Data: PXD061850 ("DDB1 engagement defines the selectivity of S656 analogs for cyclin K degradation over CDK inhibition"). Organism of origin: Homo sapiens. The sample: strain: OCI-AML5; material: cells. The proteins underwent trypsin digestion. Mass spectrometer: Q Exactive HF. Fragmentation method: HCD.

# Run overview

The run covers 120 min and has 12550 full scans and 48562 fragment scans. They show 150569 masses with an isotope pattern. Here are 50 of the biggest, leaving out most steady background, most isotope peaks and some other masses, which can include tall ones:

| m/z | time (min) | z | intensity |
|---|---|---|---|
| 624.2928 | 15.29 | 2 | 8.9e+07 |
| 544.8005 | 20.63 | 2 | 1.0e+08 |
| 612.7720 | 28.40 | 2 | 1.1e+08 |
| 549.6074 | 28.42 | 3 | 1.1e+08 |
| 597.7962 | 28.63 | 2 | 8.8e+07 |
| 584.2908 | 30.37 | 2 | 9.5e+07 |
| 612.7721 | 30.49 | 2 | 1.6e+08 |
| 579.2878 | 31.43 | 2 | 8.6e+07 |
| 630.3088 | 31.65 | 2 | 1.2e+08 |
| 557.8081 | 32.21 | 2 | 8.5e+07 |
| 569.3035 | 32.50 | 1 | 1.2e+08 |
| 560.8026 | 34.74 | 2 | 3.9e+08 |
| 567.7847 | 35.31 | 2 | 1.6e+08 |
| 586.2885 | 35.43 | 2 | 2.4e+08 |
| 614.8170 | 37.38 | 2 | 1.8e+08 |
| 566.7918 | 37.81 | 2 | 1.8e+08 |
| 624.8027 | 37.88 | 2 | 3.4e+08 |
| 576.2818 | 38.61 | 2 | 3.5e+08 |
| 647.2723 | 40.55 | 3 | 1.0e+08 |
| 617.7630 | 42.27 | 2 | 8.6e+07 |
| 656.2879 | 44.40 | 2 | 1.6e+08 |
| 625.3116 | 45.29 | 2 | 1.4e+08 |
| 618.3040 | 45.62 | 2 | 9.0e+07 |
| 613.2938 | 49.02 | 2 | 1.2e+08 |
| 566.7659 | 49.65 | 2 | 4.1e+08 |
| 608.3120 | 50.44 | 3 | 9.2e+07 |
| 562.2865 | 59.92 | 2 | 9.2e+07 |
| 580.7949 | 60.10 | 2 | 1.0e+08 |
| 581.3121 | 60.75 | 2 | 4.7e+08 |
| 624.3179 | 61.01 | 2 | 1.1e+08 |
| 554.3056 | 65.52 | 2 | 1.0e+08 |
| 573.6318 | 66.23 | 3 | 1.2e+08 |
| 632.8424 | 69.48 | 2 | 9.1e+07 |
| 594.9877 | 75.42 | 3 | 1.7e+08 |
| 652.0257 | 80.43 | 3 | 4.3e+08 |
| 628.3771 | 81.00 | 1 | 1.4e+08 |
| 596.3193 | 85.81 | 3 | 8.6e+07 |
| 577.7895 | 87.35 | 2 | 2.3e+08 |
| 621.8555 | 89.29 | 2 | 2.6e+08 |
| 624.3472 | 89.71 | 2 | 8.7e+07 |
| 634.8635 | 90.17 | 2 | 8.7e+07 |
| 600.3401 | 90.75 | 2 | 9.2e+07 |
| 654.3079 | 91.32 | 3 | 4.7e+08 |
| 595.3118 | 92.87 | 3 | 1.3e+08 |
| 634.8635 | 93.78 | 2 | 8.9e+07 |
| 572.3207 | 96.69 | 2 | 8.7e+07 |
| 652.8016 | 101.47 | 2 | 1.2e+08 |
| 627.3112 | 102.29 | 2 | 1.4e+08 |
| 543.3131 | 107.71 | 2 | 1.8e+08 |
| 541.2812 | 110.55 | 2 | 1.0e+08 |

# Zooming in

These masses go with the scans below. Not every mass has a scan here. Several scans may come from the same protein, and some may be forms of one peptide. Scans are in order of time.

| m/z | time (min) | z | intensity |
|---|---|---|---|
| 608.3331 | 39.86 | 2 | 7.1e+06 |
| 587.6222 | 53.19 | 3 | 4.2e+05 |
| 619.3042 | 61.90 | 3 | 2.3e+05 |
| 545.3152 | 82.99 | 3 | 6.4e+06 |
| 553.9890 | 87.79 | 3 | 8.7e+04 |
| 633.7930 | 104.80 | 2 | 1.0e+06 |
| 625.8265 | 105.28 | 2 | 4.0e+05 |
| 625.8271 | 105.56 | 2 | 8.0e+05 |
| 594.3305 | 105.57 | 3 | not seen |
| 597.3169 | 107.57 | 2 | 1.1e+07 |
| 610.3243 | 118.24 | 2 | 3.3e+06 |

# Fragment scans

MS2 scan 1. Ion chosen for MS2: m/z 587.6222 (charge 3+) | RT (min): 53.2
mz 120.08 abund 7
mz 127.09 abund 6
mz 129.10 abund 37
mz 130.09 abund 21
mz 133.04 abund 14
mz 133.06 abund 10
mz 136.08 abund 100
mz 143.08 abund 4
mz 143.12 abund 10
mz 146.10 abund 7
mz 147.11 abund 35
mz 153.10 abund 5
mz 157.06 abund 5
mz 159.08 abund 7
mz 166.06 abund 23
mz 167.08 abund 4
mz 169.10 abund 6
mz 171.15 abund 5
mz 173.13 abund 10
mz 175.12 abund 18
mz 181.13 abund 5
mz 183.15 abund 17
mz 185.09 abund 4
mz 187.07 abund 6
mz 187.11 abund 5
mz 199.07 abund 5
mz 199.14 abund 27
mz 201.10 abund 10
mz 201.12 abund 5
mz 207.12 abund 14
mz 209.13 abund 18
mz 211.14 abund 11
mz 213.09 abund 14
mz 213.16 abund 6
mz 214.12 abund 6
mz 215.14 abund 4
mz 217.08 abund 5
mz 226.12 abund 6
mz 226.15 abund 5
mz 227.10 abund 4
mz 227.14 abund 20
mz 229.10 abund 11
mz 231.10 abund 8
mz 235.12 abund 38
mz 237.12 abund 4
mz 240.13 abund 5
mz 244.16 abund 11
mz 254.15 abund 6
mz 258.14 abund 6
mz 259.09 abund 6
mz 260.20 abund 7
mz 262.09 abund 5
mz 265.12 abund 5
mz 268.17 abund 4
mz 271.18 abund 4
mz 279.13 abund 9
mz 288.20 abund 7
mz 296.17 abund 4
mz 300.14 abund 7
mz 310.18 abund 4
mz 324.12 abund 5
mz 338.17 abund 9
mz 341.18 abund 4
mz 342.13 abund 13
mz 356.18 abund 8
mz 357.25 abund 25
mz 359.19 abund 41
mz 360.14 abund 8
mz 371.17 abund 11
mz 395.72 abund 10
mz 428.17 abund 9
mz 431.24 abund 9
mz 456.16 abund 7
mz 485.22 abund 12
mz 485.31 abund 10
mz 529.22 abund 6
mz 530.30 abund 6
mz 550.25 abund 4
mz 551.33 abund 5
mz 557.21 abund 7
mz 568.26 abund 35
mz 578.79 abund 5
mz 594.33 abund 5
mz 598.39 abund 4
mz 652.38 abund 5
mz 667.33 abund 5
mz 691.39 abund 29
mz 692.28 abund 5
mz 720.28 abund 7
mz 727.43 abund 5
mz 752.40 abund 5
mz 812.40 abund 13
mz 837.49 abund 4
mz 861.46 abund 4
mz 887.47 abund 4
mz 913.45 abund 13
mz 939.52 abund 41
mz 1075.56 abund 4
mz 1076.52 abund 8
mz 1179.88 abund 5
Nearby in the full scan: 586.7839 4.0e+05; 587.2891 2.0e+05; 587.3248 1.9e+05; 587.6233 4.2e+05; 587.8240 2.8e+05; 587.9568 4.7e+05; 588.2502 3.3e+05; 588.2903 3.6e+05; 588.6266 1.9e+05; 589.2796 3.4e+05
Hits:
- [+26.0157]-VTEETVYTC[+57.0215]TGHPLK [90%]
Ions assigned:
129.10: y1-H2O
130.09: y1-NH3
133.04: immonium C(cam)
136.08: immonium Y
147.11: y1
199.14: a2
209.13: b2-H2O
227.14: b2
260.20: y2
338.17: b3-H2O
342.13: int(TEE-H2O)
356.18: b3
357.25: y3
360.14: int(TEE)
456.16: int(C[+57.0215]TGH)
485.22: b4
551.33: y5
568.26: b5-H2O
652.38: y6
667.33: b6-H2O
812.40: y7
913.45: y8
1076.52: y9

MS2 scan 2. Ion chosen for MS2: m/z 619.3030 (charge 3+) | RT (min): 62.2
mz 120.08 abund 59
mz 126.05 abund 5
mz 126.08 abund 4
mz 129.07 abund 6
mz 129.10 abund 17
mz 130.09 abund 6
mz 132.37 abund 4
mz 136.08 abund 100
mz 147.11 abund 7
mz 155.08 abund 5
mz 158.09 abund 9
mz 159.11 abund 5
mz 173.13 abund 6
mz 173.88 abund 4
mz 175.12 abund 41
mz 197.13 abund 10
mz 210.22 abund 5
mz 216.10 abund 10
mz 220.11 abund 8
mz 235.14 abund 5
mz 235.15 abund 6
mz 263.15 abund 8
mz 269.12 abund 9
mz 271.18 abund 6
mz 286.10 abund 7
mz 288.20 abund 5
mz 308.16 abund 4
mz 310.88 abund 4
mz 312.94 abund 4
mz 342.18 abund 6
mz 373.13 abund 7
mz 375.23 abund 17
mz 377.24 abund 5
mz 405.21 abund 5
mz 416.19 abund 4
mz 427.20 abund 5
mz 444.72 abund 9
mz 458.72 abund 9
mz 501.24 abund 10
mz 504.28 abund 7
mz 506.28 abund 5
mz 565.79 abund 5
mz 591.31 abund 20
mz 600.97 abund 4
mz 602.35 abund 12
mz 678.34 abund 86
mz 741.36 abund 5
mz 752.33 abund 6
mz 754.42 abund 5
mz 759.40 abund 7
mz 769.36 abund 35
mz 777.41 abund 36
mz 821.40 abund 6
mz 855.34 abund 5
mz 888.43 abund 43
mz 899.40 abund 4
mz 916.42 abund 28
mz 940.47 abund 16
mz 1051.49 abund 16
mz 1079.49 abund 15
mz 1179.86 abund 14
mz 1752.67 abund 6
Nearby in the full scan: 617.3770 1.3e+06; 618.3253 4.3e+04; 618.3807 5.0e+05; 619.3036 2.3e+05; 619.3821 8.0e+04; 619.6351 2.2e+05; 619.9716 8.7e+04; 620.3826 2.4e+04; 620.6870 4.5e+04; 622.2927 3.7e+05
Hits:
- SQERPGNFYVSSESIR [99%]
Ions assigned:
120.08: immonium F
136.08: immonium Y
155.08: int(PG)
158.09: y1-NH3
175.12: y1
216.10: b2
269.12: int(PGN)
271.18: y2-NH3
288.20: y2
375.23: y3
416.19: int(PGNF)
458.72: b8 2+
501.24: b4
504.28: y4
591.31: y5
678.34: y6
741.36: a7
752.33: b7-NH3
759.40: y7-H2O
769.36: b7
777.41: y7
888.43: a8
899.40: b8-NH3
916.42: b8
940.47: y8
1051.49: a9
1079.49: b9

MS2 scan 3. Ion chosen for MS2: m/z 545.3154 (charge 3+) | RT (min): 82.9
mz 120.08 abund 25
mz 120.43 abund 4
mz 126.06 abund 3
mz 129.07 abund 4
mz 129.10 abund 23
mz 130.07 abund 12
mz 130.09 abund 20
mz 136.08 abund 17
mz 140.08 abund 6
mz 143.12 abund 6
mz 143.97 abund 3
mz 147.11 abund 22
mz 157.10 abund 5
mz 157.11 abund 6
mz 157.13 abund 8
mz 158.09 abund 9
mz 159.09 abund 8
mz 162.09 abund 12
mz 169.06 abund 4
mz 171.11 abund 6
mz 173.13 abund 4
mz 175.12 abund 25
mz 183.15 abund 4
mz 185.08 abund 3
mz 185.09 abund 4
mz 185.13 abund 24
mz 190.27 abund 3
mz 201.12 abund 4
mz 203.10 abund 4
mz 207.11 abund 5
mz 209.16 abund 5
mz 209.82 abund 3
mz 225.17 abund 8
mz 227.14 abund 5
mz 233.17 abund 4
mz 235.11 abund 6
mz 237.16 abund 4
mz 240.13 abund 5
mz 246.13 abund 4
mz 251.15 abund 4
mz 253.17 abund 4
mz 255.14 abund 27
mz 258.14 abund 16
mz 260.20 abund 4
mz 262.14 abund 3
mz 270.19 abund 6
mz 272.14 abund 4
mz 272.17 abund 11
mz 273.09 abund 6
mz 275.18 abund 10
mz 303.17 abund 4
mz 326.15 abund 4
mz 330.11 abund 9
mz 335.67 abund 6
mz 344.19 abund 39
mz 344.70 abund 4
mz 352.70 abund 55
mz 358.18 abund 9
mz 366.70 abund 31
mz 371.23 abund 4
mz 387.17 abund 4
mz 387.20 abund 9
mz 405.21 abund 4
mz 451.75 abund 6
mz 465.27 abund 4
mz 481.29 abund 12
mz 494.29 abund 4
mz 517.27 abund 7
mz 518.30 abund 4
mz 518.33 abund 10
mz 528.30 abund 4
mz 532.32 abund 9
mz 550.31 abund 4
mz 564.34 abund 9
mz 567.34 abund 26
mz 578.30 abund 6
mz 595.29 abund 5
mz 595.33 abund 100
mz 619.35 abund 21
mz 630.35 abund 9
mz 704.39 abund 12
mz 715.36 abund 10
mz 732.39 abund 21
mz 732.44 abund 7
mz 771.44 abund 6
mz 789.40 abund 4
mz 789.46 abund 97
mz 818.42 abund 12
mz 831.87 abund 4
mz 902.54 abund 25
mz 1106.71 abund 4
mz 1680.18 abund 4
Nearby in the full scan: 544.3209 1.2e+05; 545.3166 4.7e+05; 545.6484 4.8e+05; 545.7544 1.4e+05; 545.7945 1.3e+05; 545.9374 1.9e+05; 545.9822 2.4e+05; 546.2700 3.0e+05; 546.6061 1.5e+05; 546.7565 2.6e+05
Hits:
- RLPNNHIGISFIPR [99%]
Ions assigned:
120.08: immonium F
143.12: int(IG-CO)
157.11: y1-H2O
158.09: y1-NH3
171.11: int(IG)
173.13: int(IS-CO)
175.12: y1
201.12: int(IS)
207.11: int(SF-CO)
235.11: int(SF)
240.13: int(GIS-H2O)
251.15: int(HI)
253.17: b2-NH3
255.14: y2-NH3
258.14: int(GIS)
270.19: b2
272.17: y2
326.15: int(PNN)
358.18: b6-NH3 2+
366.70: b6 2+
371.23: int(IGIS)
405.21: int(GISF)
451.75: b8 2+
481.29: b4
532.32: y4
567.34: a5
578.30: b5-NH3
595.33: b5
619.35: y5
704.39: a6
715.36: b6-NH3
732.39: b6
732.44: y6
771.44: y7-H2O
789.46: y7
902.54: y8

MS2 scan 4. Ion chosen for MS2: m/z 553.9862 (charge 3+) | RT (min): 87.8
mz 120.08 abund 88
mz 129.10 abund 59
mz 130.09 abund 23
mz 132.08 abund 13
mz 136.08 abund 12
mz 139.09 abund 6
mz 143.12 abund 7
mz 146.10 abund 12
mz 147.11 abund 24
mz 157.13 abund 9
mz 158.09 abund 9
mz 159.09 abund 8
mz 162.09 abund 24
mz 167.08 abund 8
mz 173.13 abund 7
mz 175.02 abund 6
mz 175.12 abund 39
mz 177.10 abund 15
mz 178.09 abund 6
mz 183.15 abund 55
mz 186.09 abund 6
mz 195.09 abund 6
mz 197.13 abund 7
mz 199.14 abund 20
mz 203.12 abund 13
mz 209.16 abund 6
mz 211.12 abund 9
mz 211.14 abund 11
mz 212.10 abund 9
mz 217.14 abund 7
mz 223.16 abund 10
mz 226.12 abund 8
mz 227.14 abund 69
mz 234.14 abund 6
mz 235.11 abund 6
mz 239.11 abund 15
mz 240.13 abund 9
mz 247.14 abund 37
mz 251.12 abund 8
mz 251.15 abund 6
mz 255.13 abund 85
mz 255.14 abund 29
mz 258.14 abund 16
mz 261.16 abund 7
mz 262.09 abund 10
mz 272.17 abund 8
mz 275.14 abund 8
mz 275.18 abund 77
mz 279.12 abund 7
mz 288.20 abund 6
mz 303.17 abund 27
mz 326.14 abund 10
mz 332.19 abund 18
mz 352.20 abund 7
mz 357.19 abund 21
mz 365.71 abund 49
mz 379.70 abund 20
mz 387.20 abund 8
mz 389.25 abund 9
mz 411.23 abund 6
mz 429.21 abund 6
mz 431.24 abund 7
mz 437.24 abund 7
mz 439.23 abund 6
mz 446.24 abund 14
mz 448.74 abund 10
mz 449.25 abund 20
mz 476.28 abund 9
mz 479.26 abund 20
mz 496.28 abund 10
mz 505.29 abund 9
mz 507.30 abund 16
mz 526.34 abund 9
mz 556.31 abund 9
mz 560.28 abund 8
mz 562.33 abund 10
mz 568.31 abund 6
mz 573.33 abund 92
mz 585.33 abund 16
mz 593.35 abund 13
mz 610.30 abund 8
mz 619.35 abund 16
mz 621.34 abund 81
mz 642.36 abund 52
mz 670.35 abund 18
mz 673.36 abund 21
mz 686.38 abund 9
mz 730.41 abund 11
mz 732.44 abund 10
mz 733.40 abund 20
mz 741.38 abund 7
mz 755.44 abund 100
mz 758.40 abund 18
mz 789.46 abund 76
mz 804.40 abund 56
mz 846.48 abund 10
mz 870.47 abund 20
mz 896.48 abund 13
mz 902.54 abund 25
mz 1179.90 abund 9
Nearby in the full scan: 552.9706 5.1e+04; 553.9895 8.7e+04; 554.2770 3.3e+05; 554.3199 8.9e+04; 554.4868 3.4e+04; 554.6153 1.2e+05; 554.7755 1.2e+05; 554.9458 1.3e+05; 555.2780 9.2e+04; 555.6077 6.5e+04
Against scan 3, the neutral mass is about 26.01 Da heavier. The peaks in common include scan 3's y1, y2, y5, y6, y7 and y8. Shifted by that mass, divided by the ion's charge: that scan's b4 to 507.30, b5 to 621.34, b6 to 758.40, b6 2+ to 379.70.
Hits:
- [+26.0157]-RLPNNHIGISFIPR [80%]
- none of these [20%]
Ions assigned:
120.08: immonium F
158.09: y1-NH3
175.12: y1
240.13: int(GIS-H2O)
255.14: y2-NH3
258.14: int(GIS)
272.17: y2
326.14: int(PNN)
379.70: b6 2+
439.23: int(LPNN)
507.30: b4
593.35: a5
619.35: y5
621.34: b5
686.38: b12-NH3 2+
730.41: y13-H2O 2+
732.44: y6
741.38: b6-NH3
758.40: b6
789.46: y7
902.54: y8

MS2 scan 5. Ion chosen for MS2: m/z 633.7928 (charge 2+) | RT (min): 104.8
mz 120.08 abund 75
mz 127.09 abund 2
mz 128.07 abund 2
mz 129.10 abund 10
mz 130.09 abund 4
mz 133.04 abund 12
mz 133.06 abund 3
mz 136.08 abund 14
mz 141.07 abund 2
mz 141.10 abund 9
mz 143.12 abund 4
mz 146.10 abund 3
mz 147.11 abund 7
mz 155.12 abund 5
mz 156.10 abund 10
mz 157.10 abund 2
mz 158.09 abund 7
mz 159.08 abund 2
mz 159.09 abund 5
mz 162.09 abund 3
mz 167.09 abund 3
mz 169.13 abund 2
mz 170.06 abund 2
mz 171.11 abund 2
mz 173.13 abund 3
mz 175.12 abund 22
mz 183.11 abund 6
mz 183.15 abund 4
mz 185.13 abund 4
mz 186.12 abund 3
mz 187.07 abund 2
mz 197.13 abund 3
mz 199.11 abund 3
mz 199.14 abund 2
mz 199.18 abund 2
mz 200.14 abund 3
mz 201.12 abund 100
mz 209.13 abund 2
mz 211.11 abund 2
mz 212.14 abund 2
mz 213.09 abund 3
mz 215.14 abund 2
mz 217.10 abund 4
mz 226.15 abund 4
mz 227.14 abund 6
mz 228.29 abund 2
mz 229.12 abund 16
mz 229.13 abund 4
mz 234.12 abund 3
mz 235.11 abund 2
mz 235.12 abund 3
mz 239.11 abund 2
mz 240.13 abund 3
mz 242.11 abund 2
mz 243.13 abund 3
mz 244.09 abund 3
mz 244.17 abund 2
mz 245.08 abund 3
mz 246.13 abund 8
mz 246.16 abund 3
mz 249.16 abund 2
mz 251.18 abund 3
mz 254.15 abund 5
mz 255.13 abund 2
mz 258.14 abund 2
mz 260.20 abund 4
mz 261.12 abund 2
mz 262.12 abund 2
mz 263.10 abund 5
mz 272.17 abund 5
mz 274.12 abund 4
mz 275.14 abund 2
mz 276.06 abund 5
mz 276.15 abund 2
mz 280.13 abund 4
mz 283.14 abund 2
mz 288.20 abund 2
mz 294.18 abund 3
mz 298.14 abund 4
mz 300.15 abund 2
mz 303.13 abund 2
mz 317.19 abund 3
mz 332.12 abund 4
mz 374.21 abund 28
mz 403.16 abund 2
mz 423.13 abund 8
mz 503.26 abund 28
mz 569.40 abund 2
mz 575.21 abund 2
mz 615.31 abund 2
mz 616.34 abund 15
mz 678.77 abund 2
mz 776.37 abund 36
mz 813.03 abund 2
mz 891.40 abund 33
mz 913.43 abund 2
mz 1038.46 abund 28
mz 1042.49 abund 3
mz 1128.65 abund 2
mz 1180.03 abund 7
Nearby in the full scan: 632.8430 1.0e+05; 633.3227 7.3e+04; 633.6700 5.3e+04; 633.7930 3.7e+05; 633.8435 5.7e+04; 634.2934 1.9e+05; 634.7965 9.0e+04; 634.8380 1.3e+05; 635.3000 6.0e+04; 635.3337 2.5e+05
Hits:
- DIFDC[+57.0215]LEGAAR [99%]
Ions assigned:
120.08: immonium F
133.04: immonium C(cam)
158.09: y1-NH3
159.08: int(EG-CO)
175.12: y1
187.07: int(EG)
201.12: a2
211.11: b2-H2O
215.14: int(LE-CO)
229.12: b2
229.13: y2-NH3
235.11: int(FD-CO)
243.13: int(LE)
246.13: int(C[+57.0215]L-CO)
246.16: y2
263.10: int(FD)
274.12: int(C[+57.0215]L)
276.06: int(DC[+57.0215])
300.15: int(LEG)
317.19: y3
374.21: y4
403.16: int(C[+57.0215]LE)
423.13: int(FDC[+57.0215])
503.26: y5
616.34: y6
776.37: y7
891.40: y8
1038.46: y9

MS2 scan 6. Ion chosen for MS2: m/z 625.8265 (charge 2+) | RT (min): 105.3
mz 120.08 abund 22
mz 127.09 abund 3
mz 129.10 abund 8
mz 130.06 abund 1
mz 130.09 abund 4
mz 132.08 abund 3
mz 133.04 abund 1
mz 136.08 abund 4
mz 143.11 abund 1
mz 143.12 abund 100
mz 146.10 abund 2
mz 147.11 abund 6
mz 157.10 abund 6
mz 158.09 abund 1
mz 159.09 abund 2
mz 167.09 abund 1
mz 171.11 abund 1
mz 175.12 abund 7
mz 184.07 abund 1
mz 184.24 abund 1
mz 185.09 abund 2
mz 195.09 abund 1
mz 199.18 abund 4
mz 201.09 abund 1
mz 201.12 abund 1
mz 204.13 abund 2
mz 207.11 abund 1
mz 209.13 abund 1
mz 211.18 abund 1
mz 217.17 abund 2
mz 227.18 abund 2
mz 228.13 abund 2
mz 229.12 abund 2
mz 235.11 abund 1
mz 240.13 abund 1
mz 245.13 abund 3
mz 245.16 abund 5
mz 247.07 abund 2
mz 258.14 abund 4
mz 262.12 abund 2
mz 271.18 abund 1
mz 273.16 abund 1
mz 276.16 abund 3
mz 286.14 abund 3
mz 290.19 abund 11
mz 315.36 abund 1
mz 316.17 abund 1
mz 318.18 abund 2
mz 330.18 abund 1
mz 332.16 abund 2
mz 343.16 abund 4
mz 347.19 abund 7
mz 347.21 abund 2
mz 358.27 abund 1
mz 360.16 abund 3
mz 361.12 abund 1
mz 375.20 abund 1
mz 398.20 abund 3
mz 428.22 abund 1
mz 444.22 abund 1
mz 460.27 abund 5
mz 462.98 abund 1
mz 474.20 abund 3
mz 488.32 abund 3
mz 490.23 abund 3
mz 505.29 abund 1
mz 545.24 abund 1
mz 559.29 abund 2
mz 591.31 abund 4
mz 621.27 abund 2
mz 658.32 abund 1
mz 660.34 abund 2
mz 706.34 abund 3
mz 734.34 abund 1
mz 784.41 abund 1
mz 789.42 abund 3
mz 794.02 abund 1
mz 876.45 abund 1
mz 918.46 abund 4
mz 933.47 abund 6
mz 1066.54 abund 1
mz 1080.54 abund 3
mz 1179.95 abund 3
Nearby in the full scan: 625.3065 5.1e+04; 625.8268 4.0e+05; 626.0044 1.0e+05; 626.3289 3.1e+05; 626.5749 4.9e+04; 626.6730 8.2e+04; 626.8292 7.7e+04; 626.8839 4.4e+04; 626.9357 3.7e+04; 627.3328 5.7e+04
Hits:
- [+57.0215]-IFGGLDMLAEK [90%]
Ions assigned:
120.08: immonium F
129.10: y1-H2O
130.09: y1-NH3
143.12: a1
147.11: y1
171.11: b1
201.09: int(AE)
201.12: int(LD-CO)
228.13: int(GGL)
229.12: int(LD)
245.13: int(ML)
247.07: int(DM)
258.14: y2-H2O
262.12: int(FGG)
276.16: y2
286.14: int(GLD)
290.19: a2
316.17: int(MLA)
318.18: b2
343.16: int(GGLD)
347.19: y3
347.21: a3
360.16: int(LDM)
375.20: b3
460.27: y4
591.31: y5
660.34: b6
706.34: y6
876.45: y8
933.47: y9
1080.54: y10

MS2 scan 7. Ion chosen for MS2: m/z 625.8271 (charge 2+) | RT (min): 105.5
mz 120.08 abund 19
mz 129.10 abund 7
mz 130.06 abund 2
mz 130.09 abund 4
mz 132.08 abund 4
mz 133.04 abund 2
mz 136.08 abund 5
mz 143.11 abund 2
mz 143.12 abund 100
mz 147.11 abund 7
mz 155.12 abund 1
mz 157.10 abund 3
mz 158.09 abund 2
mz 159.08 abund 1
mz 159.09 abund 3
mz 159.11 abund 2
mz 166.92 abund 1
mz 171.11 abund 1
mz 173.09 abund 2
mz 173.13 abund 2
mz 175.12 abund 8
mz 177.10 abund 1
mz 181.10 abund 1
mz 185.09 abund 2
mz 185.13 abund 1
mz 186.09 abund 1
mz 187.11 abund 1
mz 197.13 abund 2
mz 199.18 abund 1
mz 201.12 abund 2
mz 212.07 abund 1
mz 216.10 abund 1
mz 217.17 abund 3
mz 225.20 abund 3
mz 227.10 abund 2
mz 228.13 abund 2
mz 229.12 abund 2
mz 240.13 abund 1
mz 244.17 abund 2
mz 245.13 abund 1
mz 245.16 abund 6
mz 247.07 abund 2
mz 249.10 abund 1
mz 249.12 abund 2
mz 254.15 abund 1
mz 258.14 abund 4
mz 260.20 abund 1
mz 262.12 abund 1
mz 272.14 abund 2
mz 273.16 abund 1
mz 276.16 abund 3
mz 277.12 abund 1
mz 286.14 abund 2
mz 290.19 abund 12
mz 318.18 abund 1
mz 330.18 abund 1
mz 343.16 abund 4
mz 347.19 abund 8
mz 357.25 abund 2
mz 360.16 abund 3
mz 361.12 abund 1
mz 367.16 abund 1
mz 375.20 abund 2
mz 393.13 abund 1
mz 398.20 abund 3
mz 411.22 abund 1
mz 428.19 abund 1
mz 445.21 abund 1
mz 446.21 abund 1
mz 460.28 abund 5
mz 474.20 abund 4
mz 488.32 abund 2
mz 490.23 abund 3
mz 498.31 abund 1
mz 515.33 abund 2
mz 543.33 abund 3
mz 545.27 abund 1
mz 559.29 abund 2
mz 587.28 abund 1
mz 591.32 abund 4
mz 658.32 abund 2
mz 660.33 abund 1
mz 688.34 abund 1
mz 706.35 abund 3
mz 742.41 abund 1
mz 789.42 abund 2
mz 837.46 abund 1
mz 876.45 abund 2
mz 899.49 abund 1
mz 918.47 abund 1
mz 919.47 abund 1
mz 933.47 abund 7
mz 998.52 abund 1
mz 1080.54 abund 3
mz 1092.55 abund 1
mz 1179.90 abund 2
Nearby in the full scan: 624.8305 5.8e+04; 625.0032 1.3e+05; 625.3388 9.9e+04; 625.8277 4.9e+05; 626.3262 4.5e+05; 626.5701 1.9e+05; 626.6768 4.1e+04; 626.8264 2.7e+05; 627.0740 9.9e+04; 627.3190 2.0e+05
The same precursor as scan 6 and at about the same time. Shared peaks include scan 6's y2, y3, y4, y5, y6, y8, y9 and y10.
Hits:
- [+57.0215]-IFGGLDMLAEK [90%]
Ions assigned:
120.08: immonium F
129.10: y1-H2O
130.09: y1-NH3
143.12: a1
147.11: y1
171.11: b1
185.13: int(LA)
201.12: int(LD-CO)
228.13: int(GGL)
229.12: int(LD)
245.13: int(ML)
247.07: int(DM)
258.14: y2-H2O
262.12: int(FGG)
276.16: y2
286.14: int(GLD)
290.19: a2
318.18: b2
343.16: int(GGLD)
347.19: y3
360.16: int(LDM)
375.20: b3
445.21: int(MLAE)
460.28: y4
591.32: y5
660.33: b6
706.35: y6
876.45: y8
933.47: y9
1080.54: y10

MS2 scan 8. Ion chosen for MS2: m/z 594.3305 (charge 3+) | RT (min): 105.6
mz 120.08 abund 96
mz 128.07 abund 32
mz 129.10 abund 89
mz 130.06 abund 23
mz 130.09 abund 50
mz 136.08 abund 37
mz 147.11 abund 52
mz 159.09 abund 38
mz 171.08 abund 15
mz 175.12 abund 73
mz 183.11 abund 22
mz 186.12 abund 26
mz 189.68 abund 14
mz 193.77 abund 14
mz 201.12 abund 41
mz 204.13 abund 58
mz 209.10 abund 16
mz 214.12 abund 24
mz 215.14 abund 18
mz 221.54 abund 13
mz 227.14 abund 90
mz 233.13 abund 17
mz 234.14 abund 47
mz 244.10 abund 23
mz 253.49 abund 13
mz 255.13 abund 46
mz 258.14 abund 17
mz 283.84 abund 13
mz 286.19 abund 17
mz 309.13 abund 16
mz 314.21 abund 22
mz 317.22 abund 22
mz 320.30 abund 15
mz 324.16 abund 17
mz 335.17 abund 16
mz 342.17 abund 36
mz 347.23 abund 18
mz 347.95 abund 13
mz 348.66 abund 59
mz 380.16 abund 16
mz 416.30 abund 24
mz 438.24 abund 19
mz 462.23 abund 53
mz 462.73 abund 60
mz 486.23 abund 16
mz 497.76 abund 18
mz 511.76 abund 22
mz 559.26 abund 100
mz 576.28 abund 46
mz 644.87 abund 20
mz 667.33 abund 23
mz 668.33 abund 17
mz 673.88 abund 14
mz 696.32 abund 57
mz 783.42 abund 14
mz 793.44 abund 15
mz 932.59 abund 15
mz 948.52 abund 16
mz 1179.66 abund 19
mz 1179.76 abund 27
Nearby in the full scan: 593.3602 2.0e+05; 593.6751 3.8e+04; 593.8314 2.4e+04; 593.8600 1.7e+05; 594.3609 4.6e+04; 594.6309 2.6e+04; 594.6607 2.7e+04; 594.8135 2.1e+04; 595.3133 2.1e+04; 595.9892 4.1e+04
Hits:
- [+26.0157]-RDFNHINVELSLLGK [85%]
- none of these [15%]
Ions assigned:
120.08: immonium F
129.10: y1-H2O
130.09: y1-NH3
147.11: y1
186.12: y2-H2O
204.13: y2
314.21: int(LSL)
317.22: y3
348.66: b5 2+
462.23: b7 2+
462.73: b7 2+ isotope
511.76: b8 2+
559.26: b4
576.28: b9 2+
667.33: b11-H2O 2+
668.33: a5
696.32: b5

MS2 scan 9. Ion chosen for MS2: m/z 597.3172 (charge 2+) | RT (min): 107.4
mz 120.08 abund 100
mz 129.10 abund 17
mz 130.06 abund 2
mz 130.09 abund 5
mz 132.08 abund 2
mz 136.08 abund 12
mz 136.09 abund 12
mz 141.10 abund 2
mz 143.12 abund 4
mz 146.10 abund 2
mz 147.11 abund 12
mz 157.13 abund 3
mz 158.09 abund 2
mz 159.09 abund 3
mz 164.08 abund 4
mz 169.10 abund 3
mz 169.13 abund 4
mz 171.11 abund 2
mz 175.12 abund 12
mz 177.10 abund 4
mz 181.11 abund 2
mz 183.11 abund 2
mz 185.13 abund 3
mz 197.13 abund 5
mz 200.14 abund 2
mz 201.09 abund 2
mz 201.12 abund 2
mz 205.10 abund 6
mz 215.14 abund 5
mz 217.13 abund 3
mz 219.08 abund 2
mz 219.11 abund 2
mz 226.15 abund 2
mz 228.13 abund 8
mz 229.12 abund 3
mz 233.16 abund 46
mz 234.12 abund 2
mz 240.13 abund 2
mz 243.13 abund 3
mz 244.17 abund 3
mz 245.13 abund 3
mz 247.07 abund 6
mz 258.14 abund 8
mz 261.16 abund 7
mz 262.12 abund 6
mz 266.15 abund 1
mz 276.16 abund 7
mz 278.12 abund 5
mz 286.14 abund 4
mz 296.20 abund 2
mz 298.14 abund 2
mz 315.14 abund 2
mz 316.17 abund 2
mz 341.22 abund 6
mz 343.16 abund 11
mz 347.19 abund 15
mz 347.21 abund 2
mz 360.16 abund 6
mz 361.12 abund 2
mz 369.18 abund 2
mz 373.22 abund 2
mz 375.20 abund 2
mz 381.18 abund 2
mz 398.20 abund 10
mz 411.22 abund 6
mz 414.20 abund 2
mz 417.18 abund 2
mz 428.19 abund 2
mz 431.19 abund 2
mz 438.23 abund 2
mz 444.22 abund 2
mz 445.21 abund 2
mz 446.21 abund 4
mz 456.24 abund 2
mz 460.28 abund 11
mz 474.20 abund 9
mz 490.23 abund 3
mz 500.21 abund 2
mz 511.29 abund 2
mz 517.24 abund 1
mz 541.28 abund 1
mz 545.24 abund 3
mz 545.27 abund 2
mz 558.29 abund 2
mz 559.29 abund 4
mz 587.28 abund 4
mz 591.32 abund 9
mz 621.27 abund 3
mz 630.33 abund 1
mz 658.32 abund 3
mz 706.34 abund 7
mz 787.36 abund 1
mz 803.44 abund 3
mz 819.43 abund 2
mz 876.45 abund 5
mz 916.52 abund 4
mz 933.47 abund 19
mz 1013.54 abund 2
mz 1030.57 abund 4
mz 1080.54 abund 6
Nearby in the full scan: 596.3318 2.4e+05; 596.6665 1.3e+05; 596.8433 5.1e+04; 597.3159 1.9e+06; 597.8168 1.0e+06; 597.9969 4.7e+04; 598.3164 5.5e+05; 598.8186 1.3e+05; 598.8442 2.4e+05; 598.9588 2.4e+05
Against scan 6, the neutral mass is about 57.02 Da lighter. Shared peaks include scan 6's y2, y3, y4, y5, y6, y8, y9 and y10. Shifted by that mass: that scan's b2 to 261.16.
Hits:
- IFGGLDMLAEK [99%]
Ions assigned:
120.08: immonium F
129.10: y1-H2O
130.09: y1-NH3
143.12: int(GL-CO)
147.11: y1
157.13: int(LA-CO)
171.11: int(GL)
177.10: int(FG-CO)
185.13: int(LA)
201.09: int(AE)
201.12: int(LD-CO)
205.10: int(FG)
217.13: int(ML-CO)
219.08: int(DM-CO)
228.13: int(GGL)
229.12: int(LD)
233.16: a2
245.13: int(ML)
247.07: int(DM)
258.14: y2-H2O
261.16: b2
262.12: int(FGG)
276.16: y2
286.14: int(GLD)
316.17: int(MLA)
343.16: int(GGLD)
347.19: y3
347.21: a4
360.16: int(LDM)
375.20: b4
417.18: int(GLDM)
431.19: int(DMLA)
445.21: int(MLAE)
460.28: y4
591.32: y5
706.34: y6
819.43: y7
876.45: y8
933.47: y9
1080.54: y10

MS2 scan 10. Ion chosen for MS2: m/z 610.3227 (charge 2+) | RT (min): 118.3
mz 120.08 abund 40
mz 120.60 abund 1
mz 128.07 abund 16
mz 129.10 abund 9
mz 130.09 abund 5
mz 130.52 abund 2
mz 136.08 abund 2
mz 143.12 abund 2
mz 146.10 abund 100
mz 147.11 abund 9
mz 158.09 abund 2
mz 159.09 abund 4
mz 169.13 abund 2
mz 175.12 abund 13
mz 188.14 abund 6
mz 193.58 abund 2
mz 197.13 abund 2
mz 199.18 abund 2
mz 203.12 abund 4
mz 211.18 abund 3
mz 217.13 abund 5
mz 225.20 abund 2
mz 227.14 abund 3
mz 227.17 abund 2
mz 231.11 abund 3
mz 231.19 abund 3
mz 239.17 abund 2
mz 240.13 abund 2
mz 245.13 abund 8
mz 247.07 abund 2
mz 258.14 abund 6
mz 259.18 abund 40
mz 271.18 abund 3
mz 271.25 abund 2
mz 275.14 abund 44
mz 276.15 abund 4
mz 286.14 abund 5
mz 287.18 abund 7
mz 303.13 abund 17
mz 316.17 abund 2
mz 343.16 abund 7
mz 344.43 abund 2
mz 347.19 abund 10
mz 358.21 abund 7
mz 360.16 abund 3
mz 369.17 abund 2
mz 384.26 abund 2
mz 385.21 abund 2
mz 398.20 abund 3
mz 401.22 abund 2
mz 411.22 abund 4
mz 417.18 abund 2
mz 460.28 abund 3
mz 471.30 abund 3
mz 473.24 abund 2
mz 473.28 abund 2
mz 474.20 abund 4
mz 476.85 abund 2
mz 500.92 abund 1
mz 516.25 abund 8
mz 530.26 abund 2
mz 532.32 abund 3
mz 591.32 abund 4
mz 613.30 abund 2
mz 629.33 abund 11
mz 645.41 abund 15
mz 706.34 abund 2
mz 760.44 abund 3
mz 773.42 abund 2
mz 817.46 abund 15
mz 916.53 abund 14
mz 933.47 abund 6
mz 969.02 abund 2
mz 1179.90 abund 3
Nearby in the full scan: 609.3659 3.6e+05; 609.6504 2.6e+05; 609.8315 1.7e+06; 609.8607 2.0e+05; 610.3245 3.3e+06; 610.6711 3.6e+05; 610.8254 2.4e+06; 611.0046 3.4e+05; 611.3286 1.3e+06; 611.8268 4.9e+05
Relative to scan 9, the neutral mass is about 26.01 Da heavier. Shared peaks include scan 9's y1, y2, y3, y4, y5, y6 and y9. Shifted by that mass: that scan's b2 to 287.18, b4 to 401.22.
Hits:
- [+26.0157]-IFGGLDMLAEK [90%]
Ions assigned:
120.08: immonium F
129.10: y1-H2O
130.09: y1-NH3
147.11: y1
258.14: y2-H2O
259.18: a2
276.15: y2
286.14: int(GLD)
287.18: b2
316.17: int(MLA)
343.16: int(GGLD)
347.19: y3
360.16: int(LDM)
401.22: b4
417.18: int(GLDM)
460.28: y4
473.24: int(LDML)
591.32: y5
629.33: b6
706.34: y6
933.47: y9

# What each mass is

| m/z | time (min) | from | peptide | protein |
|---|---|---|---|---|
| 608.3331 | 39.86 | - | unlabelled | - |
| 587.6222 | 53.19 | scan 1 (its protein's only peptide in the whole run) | [+26.0157]-VTEETVYTC[+57.0215]TGHPLK | RFC5 (rests on one peptide) |
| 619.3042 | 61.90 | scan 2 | SQERPGNFYVSSESIR | PIK3AP1 |
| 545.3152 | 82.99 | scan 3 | RLPNNHIGISFIPR | FLNB |
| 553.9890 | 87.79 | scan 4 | [+26.0157]-RLPNNHIGISFIPR (uncertain) | FLNB, if the peptide is right |
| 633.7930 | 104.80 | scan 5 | DIFDC[+57.0215]LEGAAR | TSSC4 |
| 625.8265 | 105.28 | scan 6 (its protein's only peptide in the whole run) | [+57.0215]-IFGGLDMLAEK | ANP32B (rests on one peptide) |
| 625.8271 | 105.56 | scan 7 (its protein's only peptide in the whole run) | [+57.0215]-IFGGLDMLAEK | ANP32B (rests on one peptide) |
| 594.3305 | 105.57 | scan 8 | [+26.0157]-RDFNHINVELSLLGK | RPL9 |
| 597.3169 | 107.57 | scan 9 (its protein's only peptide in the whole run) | IFGGLDMLAEK | ANP32B (rests on one peptide) |
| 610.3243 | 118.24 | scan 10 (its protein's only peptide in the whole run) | [+26.0157]-IFGGLDMLAEK | ANP32B (rests on one peptide) |